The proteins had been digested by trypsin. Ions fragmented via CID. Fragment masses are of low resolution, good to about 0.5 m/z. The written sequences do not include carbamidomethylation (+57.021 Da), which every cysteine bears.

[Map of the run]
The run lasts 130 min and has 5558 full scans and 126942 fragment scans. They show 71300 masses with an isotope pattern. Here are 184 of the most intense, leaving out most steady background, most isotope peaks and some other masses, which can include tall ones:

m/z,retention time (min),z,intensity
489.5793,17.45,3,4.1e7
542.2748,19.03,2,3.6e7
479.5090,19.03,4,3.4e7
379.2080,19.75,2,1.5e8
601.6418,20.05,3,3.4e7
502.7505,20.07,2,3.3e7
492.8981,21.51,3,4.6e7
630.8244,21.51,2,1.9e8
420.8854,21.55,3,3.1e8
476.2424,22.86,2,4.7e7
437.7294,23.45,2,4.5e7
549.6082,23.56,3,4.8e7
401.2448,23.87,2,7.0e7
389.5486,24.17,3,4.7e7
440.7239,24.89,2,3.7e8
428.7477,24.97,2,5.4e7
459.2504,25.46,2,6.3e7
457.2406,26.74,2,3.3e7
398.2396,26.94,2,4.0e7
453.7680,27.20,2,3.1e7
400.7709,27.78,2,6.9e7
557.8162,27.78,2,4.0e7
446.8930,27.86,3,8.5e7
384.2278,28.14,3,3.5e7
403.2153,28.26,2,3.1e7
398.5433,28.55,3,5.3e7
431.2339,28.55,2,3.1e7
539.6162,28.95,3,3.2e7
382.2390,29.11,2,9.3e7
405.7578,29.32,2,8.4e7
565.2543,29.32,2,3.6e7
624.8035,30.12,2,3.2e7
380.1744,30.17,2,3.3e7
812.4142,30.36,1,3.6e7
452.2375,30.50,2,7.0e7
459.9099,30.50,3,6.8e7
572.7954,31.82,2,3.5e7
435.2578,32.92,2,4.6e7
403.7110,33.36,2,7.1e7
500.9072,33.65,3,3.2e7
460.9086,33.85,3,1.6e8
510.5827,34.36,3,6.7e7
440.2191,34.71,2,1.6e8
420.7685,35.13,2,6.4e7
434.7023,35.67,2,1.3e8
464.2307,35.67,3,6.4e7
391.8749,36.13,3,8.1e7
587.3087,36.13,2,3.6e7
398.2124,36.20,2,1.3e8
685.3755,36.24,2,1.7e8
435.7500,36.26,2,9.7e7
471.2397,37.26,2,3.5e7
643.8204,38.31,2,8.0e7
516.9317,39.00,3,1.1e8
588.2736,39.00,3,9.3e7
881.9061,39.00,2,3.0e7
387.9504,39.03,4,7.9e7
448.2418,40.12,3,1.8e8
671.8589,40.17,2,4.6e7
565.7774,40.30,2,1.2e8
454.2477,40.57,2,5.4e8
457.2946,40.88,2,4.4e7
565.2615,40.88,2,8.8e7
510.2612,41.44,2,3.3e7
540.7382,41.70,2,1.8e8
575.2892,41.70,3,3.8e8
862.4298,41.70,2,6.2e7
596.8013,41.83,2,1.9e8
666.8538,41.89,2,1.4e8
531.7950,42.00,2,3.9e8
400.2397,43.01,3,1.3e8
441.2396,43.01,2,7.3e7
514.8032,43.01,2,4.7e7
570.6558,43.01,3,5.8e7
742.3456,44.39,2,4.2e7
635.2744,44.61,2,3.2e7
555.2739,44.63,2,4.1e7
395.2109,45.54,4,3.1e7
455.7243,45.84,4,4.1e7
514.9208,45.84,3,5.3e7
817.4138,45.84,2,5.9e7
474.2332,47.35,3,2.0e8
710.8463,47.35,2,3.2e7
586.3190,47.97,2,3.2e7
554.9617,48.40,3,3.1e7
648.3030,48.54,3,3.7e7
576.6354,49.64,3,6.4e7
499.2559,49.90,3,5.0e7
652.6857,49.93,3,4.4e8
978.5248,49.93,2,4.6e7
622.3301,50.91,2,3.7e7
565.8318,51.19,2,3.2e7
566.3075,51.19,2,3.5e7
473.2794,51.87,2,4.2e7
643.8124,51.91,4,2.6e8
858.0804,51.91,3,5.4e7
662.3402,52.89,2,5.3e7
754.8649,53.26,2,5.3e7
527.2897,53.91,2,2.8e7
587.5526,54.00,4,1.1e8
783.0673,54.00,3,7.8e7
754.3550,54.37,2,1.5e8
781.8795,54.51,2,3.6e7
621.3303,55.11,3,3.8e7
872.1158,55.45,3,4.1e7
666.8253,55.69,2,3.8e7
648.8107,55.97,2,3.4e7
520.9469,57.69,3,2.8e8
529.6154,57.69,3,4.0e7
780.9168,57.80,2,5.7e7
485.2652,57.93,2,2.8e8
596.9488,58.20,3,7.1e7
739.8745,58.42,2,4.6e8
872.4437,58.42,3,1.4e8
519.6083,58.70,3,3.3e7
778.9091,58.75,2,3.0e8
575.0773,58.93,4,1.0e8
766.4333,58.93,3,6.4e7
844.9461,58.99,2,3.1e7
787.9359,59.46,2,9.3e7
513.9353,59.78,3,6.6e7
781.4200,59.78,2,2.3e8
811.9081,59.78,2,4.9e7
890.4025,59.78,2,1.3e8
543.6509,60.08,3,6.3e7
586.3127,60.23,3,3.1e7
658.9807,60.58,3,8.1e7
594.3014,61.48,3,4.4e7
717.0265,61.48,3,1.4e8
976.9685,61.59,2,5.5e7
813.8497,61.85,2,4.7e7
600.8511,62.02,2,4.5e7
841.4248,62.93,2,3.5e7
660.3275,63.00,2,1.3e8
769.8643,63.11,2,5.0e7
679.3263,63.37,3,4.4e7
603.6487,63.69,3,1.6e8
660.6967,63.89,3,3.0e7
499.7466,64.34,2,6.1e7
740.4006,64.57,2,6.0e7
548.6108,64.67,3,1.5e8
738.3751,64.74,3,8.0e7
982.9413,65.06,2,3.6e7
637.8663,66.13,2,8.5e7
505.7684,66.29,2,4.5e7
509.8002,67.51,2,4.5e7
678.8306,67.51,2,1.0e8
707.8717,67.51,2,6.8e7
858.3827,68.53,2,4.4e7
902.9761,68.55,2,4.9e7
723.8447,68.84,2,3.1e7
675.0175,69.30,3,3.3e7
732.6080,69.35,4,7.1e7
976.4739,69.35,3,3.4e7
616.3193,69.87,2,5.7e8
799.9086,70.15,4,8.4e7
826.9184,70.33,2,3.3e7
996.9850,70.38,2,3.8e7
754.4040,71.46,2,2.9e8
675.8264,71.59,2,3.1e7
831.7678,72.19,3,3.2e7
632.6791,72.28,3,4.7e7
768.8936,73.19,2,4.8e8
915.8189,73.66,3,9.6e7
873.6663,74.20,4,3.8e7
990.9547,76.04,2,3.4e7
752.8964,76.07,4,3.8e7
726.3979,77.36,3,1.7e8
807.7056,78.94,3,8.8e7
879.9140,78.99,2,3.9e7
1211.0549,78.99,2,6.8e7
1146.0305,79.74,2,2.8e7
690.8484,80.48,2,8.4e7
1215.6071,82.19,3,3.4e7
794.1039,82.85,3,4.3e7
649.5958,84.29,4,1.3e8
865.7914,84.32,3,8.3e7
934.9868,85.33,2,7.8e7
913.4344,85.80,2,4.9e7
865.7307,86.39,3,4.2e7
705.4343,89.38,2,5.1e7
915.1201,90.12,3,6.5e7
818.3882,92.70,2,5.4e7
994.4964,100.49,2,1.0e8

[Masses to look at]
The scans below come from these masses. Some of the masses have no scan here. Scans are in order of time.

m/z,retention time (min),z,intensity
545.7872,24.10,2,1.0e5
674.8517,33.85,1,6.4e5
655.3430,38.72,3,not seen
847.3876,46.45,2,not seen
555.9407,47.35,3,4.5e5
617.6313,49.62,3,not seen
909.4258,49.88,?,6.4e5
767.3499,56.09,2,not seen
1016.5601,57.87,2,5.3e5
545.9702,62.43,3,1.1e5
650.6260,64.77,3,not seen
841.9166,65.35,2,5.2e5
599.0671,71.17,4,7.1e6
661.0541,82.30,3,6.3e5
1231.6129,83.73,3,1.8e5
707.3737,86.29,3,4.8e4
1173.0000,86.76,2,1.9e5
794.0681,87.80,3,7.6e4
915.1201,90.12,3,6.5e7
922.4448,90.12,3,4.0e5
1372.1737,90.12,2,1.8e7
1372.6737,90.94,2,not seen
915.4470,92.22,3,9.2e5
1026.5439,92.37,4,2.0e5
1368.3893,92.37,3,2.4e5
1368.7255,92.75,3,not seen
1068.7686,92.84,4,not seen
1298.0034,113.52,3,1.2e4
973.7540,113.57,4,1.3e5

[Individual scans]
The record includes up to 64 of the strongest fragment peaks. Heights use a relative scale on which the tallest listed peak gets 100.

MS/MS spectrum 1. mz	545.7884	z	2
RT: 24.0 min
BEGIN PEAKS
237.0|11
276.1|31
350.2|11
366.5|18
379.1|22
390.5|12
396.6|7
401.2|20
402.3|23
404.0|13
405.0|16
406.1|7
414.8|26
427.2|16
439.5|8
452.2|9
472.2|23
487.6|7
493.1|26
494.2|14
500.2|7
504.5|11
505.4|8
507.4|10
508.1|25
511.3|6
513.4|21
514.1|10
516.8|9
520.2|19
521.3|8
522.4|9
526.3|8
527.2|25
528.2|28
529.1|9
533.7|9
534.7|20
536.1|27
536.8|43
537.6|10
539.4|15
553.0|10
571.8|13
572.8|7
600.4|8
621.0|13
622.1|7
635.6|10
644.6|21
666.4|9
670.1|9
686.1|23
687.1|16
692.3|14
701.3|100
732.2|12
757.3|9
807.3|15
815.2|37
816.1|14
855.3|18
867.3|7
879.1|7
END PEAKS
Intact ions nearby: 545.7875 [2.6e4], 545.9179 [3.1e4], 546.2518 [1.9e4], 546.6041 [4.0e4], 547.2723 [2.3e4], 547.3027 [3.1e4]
Best hit: no confident match

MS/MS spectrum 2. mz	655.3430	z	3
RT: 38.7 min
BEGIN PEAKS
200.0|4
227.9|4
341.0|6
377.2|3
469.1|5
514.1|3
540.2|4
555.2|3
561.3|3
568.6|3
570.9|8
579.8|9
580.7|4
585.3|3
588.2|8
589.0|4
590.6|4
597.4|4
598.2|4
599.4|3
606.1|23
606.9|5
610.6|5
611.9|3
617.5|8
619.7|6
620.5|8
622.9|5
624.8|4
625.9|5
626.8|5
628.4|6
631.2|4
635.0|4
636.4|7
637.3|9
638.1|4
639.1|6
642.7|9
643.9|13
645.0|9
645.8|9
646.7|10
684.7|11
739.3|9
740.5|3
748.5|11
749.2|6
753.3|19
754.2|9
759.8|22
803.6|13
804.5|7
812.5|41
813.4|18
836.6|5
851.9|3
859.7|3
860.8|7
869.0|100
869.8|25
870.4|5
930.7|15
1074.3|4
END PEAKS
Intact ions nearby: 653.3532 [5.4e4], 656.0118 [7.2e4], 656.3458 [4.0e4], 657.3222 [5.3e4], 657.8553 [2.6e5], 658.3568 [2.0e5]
Best hit: NLLQQEEERAPATSHLK
Chance of being right: 99%
Peaks accounted for:
y5	585.3
y7	753.3
y12 2+	684.7
y13 2+	748.5
y14 2+	812.5
y15 2+	869.0
y15 3+	579.8
b4	469.1
b9 2+	570.9
b10 2+	606.1
y13-H2O 2+	739.3
y14-H2O 2+	803.6
b11-H2O 2+	645.8
y7 M+1	754.2

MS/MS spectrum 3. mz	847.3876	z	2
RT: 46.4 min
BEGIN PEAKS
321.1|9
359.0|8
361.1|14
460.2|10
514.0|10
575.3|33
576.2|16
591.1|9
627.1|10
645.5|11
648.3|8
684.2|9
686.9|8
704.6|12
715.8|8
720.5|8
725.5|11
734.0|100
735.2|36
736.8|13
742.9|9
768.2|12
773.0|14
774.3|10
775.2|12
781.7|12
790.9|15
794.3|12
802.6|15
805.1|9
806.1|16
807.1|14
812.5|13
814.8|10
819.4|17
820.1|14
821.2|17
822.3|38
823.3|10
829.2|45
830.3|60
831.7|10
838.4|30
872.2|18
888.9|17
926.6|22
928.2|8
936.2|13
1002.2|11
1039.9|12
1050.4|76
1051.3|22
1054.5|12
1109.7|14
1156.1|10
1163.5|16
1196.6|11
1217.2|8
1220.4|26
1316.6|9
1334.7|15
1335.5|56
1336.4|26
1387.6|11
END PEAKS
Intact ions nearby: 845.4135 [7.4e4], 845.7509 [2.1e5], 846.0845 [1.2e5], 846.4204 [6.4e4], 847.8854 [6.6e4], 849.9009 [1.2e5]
Best hit: INMN(deam)GINNSSGMVDAR
Chance of being right: 95%
Peaks accounted for:
y3	361.1
y4	460.2
y5	591.1
y6	648.3
y8	822.3
y10	1050.4
y11	1163.5
y12	1220.4
y13	1335.5
y14 2+	734.0
y15 2+	790.9
b3	359.0
b8	872.2
b6-NH3	627.1
b13-NH3	1316.6
precursor-H2O 2+	838.4
y8 M+1	823.3
y10 M+1	1051.3
y13 M+1	1336.4

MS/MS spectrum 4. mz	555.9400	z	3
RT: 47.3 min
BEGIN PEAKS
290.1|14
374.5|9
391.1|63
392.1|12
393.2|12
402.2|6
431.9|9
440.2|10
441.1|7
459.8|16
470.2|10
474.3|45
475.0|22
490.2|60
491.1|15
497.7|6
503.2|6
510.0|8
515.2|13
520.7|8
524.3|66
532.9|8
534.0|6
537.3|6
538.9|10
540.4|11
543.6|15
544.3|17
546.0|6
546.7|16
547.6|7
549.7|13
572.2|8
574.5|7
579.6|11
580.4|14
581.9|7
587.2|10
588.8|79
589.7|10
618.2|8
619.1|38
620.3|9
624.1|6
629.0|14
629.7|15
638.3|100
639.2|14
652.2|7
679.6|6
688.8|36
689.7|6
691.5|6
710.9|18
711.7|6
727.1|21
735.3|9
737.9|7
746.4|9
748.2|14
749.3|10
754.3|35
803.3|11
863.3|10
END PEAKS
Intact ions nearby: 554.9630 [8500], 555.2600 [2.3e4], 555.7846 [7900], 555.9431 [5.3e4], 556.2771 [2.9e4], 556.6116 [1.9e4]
Best hit: RIGIFSEN(deam)EEVTDR
Chance of being right: 98%
Peaks accounted for:
y2	290.1
y3	391.1
y4	490.2
y5	619.1
y6	748.2
y7	863.3
y9 2+	540.4
b4	440.2
b5	587.2
b7	803.3
b7 2+	402.2
b8 2+	459.8
b9 2+	524.3
b10 2+	588.8
b11 2+	638.3
b12 2+	688.8
b9-H2O 2+	515.2
b10-H2O 2+	579.6
b13 2+ or y13-H2O 2+	746.4
y3 M+1	392.1
y4 M+1	491.1
y5 M+1	620.3

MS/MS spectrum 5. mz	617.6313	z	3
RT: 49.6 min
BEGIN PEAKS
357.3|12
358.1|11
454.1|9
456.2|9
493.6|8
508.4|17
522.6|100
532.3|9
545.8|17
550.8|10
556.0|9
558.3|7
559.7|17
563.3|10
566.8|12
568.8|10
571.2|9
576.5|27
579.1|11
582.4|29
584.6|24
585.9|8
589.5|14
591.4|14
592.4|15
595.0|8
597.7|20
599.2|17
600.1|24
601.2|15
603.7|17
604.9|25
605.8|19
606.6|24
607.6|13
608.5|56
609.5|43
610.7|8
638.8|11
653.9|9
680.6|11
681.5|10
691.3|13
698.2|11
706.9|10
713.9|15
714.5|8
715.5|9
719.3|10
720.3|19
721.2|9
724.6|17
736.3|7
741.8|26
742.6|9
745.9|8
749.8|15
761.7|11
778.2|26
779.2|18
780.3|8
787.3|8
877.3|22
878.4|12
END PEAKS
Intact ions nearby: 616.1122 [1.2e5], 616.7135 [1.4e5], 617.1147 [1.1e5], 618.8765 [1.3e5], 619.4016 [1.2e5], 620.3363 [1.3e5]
Best hit: VQQPFNLPM(ox)DSCVATK
Chance of being right: 45%
Peaks accounted for:
b6	714.5

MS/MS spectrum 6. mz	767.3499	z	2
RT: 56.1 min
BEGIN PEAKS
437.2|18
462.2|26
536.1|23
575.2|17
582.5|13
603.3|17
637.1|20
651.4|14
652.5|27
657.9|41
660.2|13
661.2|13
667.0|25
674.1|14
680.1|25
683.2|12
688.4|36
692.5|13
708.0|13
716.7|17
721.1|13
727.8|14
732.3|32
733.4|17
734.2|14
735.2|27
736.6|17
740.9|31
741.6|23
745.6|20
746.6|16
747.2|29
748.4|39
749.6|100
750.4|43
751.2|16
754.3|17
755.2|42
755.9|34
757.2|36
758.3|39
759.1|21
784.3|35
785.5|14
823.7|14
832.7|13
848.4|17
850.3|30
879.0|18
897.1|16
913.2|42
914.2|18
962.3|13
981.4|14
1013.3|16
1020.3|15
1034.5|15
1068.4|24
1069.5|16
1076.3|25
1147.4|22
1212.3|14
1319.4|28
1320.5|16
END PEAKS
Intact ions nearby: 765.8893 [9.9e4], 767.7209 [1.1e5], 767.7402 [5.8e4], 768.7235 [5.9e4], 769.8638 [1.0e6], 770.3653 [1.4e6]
Best hit: TLGDAYEFTVDM(ox)R
Chance of being right: 99%
Peaks accounted for:
y3	437.2
y4	536.1
y5	637.1
y6	784.3
y7	913.2
y8	1076.3
y9	1147.4
y11	1319.4
y11 2+	660.2
y12 2+	716.7
b11	1212.3
b7-H2O	732.3
precursor-H2O 2+	758.3
b7-H2O M+1	733.4
y6 M+1	785.5
y7 M+1	914.2
y11 M+1	1320.5

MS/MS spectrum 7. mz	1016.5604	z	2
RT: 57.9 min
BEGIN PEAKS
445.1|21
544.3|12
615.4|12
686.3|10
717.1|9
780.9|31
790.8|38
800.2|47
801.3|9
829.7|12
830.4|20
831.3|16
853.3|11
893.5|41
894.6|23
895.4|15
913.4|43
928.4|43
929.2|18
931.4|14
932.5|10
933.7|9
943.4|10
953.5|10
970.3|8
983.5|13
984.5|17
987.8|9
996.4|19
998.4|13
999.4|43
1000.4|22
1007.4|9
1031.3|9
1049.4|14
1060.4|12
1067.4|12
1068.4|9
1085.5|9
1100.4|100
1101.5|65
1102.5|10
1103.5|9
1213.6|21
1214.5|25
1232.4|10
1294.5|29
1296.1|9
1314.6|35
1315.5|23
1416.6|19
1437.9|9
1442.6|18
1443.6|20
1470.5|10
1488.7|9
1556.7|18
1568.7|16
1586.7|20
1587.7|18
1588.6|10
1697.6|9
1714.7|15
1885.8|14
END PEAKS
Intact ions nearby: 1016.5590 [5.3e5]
Best hit: TSSVTLQTITAQNAAVQAVK as its M+1 isotope
Chance of being right: 90%
Peaks accounted for:
y4	445.1
y5	544.3
y6	615.4
y7	686.3
y9	928.4
y10	999.4
y11	1100.4
y12	1213.6
y13	1314.6
y14	1442.6
b7	717.1
b9	931.4
b14	1416.6
b16	1586.7
b17	1714.7
b9-H2O	913.4
b11-H2O	1085.5
b12-NH3	1214.5
b15-NH3	1470.5
b16-H2O	1568.7
y8 or b8-H2O	800.2
y9 M+1	929.2
b9 M+1	932.5
y10 M+1	1000.4
y11 M+1	1101.5
y13 M+1	1315.5
y14 M+1	1443.6
b16 M+1	1587.7

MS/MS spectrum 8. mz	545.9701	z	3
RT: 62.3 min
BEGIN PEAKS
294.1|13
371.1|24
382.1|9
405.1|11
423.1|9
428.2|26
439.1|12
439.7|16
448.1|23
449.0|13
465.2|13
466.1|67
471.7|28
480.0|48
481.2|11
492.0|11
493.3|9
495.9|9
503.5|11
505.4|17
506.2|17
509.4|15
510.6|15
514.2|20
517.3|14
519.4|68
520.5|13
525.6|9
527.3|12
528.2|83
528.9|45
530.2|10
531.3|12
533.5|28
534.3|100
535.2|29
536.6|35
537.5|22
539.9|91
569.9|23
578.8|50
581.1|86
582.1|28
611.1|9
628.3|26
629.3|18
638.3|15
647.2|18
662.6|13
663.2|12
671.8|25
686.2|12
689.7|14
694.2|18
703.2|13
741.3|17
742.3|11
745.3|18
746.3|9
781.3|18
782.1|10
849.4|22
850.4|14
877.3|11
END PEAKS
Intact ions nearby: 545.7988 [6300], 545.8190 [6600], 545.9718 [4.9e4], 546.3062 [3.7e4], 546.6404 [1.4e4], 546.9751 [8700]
Best hit: KLSVEALNSLTGEFK
Chance of being right: 99%
Peaks accounted for:
y2	294.1
y3	423.1
y4	480.0
y5	581.1
y6	694.2
y7	781.3
y8 2+	448.1
b6	628.3
b7	741.3
b7 2+	371.1
b9 2+	471.7
b10 2+	528.2
b11 2+	578.8
b13 2+	671.8
y3-H2O	405.1
b10-H2O 2+	519.4
b4 or b8 2+	428.2
b14 2+ or y14-H2O 2+	745.3
y4 M+1	481.2
y5 M+1	582.1
y7 M+1	782.1

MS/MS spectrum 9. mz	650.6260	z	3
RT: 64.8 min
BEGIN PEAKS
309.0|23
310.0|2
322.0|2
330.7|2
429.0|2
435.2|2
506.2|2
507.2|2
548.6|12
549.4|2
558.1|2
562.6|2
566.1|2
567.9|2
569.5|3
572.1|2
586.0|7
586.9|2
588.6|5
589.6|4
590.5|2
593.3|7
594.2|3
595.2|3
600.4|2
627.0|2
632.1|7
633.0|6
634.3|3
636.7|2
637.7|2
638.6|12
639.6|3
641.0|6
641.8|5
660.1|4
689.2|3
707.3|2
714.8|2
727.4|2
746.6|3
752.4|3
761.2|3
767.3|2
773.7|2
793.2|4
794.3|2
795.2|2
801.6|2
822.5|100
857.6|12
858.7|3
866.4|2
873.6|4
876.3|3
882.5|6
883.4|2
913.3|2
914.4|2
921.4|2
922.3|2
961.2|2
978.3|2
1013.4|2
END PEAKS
Best hit: SMSYYETVLDTPEMQR
Chance of being right: 90%
Peaks accounted for:
y7	876.3
y13 2+	822.5
y14 2+	866.4
b5	632.1
b8	961.2
y14-H2O 2+	857.6

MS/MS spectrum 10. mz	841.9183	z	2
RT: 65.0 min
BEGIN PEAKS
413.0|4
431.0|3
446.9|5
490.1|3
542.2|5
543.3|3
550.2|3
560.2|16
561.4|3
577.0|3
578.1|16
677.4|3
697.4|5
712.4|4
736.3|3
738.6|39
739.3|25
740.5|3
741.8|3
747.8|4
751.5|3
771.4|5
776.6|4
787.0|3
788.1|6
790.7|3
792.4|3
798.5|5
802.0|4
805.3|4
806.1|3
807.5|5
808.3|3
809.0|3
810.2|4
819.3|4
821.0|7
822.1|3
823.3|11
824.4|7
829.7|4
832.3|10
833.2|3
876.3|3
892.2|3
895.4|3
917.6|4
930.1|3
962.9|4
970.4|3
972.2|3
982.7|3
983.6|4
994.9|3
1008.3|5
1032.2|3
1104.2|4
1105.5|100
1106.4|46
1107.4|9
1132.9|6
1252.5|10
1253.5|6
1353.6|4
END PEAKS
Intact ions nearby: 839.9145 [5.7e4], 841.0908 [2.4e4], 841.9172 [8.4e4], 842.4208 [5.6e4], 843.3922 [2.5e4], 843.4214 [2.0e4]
Best hit: LSQ(deam)TFPNADFAEITK
Chance of being right: 98%
Peaks accounted for:
y4	490.1
y7	823.3
y9	1008.3
y10	1105.5
y11	1252.5
y12	1353.6
y13 2+	741.8
b4	431.0
b5	578.1
y7-H2O	805.3
y8-H2O	876.3
b5-H2O	560.2
a5	550.2
a8	832.3
y7 M+1	824.4
y10 M+1	1106.4
y11 M+1	1253.5

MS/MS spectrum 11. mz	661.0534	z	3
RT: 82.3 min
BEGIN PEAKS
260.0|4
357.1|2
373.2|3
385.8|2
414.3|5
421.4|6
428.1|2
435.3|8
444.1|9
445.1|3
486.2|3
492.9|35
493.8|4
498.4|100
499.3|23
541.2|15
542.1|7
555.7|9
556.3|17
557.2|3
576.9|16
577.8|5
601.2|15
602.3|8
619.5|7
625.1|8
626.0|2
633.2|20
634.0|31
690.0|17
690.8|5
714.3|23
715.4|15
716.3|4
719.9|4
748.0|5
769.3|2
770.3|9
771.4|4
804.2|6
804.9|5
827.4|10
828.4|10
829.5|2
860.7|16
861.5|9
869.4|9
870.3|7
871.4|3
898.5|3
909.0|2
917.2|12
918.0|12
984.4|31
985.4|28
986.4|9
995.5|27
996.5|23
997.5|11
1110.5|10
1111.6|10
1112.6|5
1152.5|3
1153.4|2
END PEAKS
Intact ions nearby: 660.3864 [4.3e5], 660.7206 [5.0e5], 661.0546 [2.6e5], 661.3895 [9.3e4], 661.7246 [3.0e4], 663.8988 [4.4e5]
Best hit: KTALLGTSVLVAILKFCF
Chance of being right: 90%
Peaks accounted for:
y4	601.2
y5	714.3
y6	827.4
y7	898.5
y8	997.5
y9	1110.5
y9 2+	555.7
b4	414.3
b10 2+	492.9
b13 2+	634.0
y17-H2O 2+	918.0
y4 M+1	602.3

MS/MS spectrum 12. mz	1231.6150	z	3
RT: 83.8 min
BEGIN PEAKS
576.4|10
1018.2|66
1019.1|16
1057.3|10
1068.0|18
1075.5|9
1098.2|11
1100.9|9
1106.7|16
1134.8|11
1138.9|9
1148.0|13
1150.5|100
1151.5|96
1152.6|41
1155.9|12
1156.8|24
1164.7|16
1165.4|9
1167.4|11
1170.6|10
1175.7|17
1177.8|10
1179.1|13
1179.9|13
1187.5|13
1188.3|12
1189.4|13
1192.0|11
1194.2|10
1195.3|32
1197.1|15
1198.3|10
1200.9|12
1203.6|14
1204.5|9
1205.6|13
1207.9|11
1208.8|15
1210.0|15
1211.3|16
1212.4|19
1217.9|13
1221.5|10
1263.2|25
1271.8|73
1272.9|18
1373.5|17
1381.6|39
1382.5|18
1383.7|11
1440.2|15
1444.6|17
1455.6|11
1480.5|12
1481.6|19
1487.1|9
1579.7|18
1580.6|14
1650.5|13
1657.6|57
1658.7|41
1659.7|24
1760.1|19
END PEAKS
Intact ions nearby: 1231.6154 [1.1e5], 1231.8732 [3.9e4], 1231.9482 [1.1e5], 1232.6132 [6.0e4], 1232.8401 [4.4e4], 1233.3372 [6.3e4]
Best hit: KCLGELICTLNAANVPAGTEVVCAPPTAYIDFAR as its M+1 isotope
Chance of being right: 85%
Peaks accounted for:
y10	1150.5
y11	1221.5
y12	1381.6
y13	1480.5
y14	1579.7
y19 2+	1018.2
y20 2+	1068.0
y23 2+	1195.3
b9	1075.5
b12	1373.5
b13	1444.6
b15	1657.6
b21 2+	1106.7
b22 2+	1155.9
b24 2+	1271.8
b31 2+	1650.5
y12 M+1	1382.5
y14 M+1	1580.6
b15 M+1	1658.7

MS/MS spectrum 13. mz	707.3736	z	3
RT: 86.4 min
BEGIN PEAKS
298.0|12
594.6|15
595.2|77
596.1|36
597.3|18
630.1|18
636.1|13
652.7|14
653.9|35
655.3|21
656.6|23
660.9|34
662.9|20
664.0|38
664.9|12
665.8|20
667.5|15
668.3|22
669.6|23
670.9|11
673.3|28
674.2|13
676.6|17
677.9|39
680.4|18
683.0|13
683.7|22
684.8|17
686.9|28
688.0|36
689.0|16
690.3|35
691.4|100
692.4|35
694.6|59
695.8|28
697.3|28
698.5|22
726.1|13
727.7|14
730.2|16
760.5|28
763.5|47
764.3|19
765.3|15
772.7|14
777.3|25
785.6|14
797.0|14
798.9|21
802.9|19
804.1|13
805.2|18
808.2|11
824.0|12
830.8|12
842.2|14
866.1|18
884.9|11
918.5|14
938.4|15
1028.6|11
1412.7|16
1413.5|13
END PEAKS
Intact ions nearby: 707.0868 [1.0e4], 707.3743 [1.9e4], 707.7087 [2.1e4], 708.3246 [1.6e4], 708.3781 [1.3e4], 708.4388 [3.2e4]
Best hit: GLLDGLVN(deam)GSTPMVGIPEPPR
Chance of being right: 55%
Peaks accounted for:
y5	595.2
b7	668.3
b11	1028.6
b15	1412.7
b16 2+	763.5
y6-NH3	691.4
y13 2+ or b14-H2O 2+	669.6
y5 M+1	596.1
y6-NH3 M+1	692.4
b15 M+1	1413.5

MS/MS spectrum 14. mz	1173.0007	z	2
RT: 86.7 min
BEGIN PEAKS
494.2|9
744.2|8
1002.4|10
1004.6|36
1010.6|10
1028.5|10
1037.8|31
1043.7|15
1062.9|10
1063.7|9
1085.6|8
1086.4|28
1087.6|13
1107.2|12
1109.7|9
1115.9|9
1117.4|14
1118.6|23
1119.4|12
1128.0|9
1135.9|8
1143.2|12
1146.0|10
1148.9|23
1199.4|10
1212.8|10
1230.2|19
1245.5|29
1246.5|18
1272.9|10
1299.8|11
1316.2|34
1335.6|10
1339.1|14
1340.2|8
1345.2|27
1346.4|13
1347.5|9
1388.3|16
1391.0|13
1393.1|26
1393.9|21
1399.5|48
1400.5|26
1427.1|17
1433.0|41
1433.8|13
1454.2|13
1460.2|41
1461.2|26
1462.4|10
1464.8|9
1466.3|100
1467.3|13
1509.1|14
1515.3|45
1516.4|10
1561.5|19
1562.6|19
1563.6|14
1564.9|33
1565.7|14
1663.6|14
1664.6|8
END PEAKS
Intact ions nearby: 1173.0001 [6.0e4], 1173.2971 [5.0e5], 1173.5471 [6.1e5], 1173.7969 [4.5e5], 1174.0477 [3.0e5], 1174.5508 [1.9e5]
Best hit: CNEN(deam)YTTDFIFNLYSEEGK
Chance of being right: 30%
Also possible: CN(deam)ENYTTDFIFNLYSEEGK (25%)
Peaks accounted for (first sequence):
y9	1086.4
y10	1199.4
y11	1346.4
y14	1663.6
b11-H2O	1388.3
y11 M+1	1347.5
y14 M+1	1664.6

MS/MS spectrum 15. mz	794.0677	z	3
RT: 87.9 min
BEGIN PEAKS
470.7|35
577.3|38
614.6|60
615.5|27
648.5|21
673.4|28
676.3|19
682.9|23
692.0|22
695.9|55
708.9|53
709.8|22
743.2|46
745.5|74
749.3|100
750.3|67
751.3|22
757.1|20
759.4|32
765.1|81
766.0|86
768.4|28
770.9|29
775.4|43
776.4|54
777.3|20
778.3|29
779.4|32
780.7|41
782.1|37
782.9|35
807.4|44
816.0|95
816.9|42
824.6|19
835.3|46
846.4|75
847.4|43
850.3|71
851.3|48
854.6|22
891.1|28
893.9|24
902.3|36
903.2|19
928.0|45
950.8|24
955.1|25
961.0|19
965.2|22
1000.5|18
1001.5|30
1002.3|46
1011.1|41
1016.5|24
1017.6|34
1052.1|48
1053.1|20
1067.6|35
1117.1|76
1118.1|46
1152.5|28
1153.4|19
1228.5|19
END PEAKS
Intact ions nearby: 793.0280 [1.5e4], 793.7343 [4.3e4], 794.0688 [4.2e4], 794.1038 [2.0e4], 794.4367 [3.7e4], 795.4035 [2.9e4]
Best hit: EFN(deam)GQHFILEEAITGDFALVK as its M+1 isotope
Chance of being right: 85%
Peaks accounted for:
y7	749.3
y8	850.3
y19 2+	1052.1
b11 2+	673.4
b12 2+	708.9
b14 2+	816.0
b18 2+	1011.1
b19 2+	1067.6
b20 2+	1117.1
y15-H2O 2+	824.6
y5 or b5	577.3
y16 2+ or b16 2+	902.3
y8 M+1	851.3

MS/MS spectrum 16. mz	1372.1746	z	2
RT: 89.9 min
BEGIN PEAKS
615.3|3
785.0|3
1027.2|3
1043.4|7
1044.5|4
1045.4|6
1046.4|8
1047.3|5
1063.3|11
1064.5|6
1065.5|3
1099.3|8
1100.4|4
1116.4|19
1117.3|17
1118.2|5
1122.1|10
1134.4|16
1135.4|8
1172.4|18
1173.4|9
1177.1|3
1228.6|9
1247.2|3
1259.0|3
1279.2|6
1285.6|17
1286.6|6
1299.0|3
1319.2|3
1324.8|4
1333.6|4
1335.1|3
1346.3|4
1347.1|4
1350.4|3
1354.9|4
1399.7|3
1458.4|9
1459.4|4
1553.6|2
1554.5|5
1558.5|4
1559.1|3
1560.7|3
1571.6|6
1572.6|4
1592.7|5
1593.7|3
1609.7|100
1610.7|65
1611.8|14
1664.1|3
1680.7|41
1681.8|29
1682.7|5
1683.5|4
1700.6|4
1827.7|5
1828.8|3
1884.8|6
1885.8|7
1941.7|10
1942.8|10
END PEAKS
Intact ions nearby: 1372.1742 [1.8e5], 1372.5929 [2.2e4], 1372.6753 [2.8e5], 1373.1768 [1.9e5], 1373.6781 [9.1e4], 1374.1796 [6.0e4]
Best hit: DATNVGDEGGFAPNILENNEALELLK
Chance of being right: 90%
Peaks accounted for:
y5	615.3
y9	1043.4
y10	1172.4
y11	1285.6
y14	1609.7
y15	1680.7
y16	1827.7
y17	1884.8
y18	1941.7
y21 2+	1122.1
y23 2+	1228.6
y24 2+	1279.2
b11	1063.3
b12	1134.4
b15	1458.4
b16	1571.6
b17	1700.6
y14-NH3	1592.7
b8-NH3	785.0
b11-H2O	1045.4
b11-NH3	1046.4
b12-H2O	1116.4
b16-H2O	1553.6
b16-NH3	1554.5
y9 M+1	1044.5
b11-NH3 M+1	1047.3
b11 M+1	1064.5
b12 M+1	1135.4
y10 M+1	1173.4
y11 M+1	1286.6
b15 M+1	1459.4
b16 M+1	1572.6
y14-NH3 M+1	1593.7
y14 M+1	1610.7
y15 M+1	1681.8
y16 M+1	1828.8
y17 M+1	1885.8
y18 M+1	1942.8

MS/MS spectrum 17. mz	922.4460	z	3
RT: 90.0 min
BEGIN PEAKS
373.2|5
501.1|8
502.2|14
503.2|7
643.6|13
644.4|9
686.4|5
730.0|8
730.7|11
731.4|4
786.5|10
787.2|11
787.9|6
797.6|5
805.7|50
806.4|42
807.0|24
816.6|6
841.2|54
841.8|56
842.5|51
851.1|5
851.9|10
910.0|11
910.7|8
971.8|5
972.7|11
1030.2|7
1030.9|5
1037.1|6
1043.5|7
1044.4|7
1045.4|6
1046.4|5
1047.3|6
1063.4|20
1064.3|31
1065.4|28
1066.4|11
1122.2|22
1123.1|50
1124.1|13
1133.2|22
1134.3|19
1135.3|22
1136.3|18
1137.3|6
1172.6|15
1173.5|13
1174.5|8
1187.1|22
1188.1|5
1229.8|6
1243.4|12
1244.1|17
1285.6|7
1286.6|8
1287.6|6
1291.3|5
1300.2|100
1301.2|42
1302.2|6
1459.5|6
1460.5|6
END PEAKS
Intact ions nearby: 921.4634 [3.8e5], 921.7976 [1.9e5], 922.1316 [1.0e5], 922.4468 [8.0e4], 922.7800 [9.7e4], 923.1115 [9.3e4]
Best hit: no reliable match

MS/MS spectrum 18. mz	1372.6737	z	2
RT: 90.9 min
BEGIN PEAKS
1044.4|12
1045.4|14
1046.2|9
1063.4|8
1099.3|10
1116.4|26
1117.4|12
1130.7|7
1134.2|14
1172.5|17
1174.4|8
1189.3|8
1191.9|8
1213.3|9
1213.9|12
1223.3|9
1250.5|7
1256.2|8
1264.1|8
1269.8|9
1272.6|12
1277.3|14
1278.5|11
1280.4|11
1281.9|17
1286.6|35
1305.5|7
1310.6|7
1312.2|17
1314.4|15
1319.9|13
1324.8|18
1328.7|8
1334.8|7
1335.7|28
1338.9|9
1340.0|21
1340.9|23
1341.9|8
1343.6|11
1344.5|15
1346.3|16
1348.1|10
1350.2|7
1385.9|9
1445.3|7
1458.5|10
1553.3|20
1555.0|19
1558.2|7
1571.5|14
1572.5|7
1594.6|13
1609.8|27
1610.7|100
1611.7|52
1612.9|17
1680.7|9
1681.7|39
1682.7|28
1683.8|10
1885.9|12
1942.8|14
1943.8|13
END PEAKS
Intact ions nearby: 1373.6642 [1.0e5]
Best hit: DATNVGDEGGFAPNILENN(deam)EALELLK
Chance of being right: 45%
Also possible: DATNVGDEGGFAPNILEN(deam)NEALELLK (35%)
Peaks accounted for (first sequence):
y9	1044.4
y11	1286.6
y14	1610.7
y15	1681.7
y17	1885.9
y18	1942.8
b11	1063.4
b12	1134.2
b15	1458.5
b16	1571.5
b12-H2O	1116.4
b13-H2O	1213.3
b16 M+1	1572.5
y14 M+1	1611.7
y15 M+1	1682.7
y18 M+1	1943.8

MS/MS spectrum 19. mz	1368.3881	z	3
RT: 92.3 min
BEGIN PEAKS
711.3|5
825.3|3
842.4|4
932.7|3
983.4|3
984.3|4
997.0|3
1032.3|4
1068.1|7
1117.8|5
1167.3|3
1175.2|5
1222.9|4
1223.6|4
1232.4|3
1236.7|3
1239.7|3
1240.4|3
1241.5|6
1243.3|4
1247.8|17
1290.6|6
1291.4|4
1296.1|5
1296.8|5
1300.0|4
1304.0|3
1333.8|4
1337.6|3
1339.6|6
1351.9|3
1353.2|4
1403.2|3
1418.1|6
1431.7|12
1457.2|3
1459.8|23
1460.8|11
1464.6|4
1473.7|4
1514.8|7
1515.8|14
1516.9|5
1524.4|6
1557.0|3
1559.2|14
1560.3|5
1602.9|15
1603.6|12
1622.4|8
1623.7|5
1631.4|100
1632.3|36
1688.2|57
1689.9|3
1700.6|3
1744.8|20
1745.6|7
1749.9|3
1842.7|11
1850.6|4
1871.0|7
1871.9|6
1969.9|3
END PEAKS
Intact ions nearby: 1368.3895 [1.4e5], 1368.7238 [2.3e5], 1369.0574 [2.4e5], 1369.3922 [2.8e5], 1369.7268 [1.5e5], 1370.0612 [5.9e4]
Best hit: SFQGPVLIGSAQGGVNIEDVAAENPEAIVKEPIDIVEGIK
Chance of being right: 99%
Peaks accounted for:
y9	983.4
y16	1749.9
y17 2+	932.7
y20 2+	1068.1
y21 2+	1117.8
y22 2+	1175.2
y23 2+	1239.7
y25 2+	1353.2
y27 2+	1431.7
y28 2+	1459.8
y30 2+	1559.2
y31 2+	1602.9
y32 2+	1631.4
y33 2+	1688.2
y34 2+	1744.8
y36 2+	1842.7
y37 2+	1871.0
y37 3+	1247.8
b8	842.4
y29-NH3 2+	1515.8
b7-H2O	711.3

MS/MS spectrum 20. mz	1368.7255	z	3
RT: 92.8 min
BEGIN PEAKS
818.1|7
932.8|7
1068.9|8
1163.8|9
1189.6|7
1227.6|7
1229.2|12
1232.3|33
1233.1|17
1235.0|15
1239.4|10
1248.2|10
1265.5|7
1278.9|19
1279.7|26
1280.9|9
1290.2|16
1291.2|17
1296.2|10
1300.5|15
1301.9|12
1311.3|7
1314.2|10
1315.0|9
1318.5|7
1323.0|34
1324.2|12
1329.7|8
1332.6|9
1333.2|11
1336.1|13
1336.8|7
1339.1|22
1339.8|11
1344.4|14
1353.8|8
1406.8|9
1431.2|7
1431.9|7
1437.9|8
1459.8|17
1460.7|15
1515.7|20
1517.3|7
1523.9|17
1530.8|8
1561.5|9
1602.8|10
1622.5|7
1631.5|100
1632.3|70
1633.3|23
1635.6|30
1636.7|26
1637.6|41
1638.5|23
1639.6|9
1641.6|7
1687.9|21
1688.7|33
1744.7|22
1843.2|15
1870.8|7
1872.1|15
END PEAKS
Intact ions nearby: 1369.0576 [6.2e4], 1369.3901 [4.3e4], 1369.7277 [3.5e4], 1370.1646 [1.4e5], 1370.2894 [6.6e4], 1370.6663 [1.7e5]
Best hit: SFQGPVLIGSAQGGVNIEDVAAENPEAIVKEPIDIVEGIK as its M+1 isotope
Chance of being right: 90%
Peaks accounted for:
y12	1339.8
y17 2+	932.8
y24 2+	1296.2
y27 2+	1431.2
y28 2+	1459.8
y31 2+	1602.8
y31 3+	1068.9
y32 2+	1631.5
y33 2+	1687.9
y34 2+	1744.7
y37 2+	1870.8
y25-H2O 2+	1344.4
y32-H2O 2+	1622.5
y14 or y29 2+	1523.9

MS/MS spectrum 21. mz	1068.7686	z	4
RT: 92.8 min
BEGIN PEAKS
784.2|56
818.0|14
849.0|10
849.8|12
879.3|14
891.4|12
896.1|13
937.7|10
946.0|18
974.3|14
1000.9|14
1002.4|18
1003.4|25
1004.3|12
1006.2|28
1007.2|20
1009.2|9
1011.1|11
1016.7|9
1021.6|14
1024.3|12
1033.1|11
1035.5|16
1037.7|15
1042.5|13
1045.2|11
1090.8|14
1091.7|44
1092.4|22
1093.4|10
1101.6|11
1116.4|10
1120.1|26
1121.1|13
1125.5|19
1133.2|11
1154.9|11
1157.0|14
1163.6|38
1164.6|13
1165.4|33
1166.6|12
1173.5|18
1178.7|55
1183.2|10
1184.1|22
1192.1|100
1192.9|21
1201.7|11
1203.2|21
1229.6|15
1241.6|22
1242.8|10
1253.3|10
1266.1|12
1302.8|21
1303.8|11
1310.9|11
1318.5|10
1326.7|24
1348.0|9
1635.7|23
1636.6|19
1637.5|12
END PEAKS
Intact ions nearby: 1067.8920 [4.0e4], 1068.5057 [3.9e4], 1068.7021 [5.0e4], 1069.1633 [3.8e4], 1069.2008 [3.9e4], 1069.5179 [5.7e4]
Best hit: ITAEEATKSSYLNIVGLVGSIDNDFCGTDMTIGTDSALHR
Chance of being right: 60%
Peaks accounted for:
y11	1201.7
y15 2+	818.0
y20 2+	1120.1
y21 2+	1163.6
y22 2+	1192.1
y23 2+	1241.6
y25 2+	1326.7
b17 2+	896.1
b19 2+	974.3

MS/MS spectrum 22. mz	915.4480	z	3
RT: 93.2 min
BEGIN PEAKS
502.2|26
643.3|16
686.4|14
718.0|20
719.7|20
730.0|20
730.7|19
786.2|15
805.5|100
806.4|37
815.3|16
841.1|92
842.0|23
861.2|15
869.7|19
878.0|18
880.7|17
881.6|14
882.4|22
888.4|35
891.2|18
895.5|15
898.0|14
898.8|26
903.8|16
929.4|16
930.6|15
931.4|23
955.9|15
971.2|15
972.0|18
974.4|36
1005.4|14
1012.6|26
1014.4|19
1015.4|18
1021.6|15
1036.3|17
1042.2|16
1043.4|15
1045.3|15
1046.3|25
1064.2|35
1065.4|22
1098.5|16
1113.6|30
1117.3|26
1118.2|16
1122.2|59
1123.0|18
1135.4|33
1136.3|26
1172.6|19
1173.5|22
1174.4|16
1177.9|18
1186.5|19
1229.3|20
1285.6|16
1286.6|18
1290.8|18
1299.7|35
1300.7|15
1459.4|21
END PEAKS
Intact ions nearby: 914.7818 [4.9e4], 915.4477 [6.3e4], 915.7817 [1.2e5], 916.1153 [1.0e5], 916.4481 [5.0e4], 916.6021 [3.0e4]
Best hit: DATN(deam)VGDEGGFAPNILENNEALELLK
Chance of being right: 75%
Peaks accounted for:
y6	686.4
y7	815.3
y8	929.4
y10	1172.6
y11	1285.6
y11 2+	643.3
y14 2+	805.5
y15 2+	841.1
y23 2+	1229.3
b11	1064.2
b12	1135.4
b15	1459.4
b23 2+	1186.5
b25 2+	1299.7
b8-NH3	786.2
b11-H2O	1046.3
b12-H2O	1117.3
y4 or b5	502.2
y19 2+ or a11	1036.3
y21 2+ or b22 2+	1122.2
b12-H2O M+1	1118.2
b12 M+1	1136.3

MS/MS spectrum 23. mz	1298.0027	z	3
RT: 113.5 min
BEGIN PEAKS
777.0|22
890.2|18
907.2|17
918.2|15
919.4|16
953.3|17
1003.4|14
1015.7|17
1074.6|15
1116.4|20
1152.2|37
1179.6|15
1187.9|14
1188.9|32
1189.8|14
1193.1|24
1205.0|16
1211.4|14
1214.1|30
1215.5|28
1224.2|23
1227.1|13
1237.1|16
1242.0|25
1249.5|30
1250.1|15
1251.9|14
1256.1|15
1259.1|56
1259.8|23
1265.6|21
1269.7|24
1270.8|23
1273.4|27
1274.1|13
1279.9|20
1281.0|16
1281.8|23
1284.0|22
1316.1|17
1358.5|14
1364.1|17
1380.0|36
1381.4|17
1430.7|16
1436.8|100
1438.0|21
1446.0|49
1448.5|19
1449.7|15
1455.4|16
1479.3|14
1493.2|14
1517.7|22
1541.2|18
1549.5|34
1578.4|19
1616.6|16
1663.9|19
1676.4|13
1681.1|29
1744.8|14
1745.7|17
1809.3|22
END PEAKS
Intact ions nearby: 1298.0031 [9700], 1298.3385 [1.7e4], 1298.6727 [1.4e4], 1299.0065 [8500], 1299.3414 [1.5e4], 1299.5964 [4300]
Best hit: QFEMEELILELAAQVLEDKGVGFGLVDSEKDAAVAK
Chance of being right: 90%
Peaks accounted for:
y21 2+	1074.6
y25 2+	1259.1
y27 2+	1380.0
y28 2+	1436.8
y29 2+	1493.2
y30 2+	1549.5
y34 2+	1809.3
b7	907.2
b13	1517.7
b26 2+	1430.7
b8-NH3	1003.4
b15 or y33 2+	1744.8

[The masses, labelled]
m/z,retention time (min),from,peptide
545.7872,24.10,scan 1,no label
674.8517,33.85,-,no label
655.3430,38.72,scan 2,NLLQQEEERAPATSHLK
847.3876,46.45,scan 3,INMN(deam)GINNSSGMVDAR
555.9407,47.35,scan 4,RIGIFSEN(deam)EEVTDR
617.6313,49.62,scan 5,VQQPFNLPM(ox)DSCVATK (only a guess)
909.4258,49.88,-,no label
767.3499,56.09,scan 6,TLGDAYEFTVDM(ox)R
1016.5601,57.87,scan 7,TSSVTLQTITAQNAAVQAVK as its M+1 isotope
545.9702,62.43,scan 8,KLSVEALNSLTGEFK
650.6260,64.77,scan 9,SMSYYETVLDTPEMQR
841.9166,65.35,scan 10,LSQ(deam)TFPNADFAEITK
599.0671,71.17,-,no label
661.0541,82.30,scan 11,KTALLGTSVLVAILKFCF
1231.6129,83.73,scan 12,KCLGELICTLNAANVPAGTEVVCAPPTAYIDFAR as its M+1 isotope
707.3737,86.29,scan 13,GLLDGLVN(deam)GSTPMVGIPEPPR (uncertain)
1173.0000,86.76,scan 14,CNEN(deam)YTTDFIFNLYSEEGK (only a guess)
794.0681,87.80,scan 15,EFN(deam)GQHFILEEAITGDFALVK as its M+1 isotope
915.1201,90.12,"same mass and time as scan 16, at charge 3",DATNVGDEGGFAPNILENNEALELLK
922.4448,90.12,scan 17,no label
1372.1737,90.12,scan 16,DATNVGDEGGFAPNILENNEALELLK
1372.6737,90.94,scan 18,DATNVGDEGGFAPNILENN(deam)EALELLK (site uncertain)
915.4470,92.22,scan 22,DATN(deam)VGDEGGFAPNILENNEALELLK (uncertain)
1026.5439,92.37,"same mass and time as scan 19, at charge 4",SFQGPVLIGSAQGGVNIEDVAAENPEAIVKEPIDIVEGIK
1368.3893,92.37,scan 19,SFQGPVLIGSAQGGVNIEDVAAENPEAIVKEPIDIVEGIK
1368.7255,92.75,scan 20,SFQGPVLIGSAQGGVNIEDVAAENPEAIVKEPIDIVEGIK as its M+1 isotope
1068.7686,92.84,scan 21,ITAEEATKSSYLNIVGLVGSIDNDFCGTDMTIGTDSALHR (uncertain)
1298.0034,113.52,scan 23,QFEMEELILELAAQVLEDKGVGFGLVDSEKDAAVAK
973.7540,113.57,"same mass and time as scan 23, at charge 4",QFEMEELILELAAQVLEDKGVGFGLVDSEKDAAVAK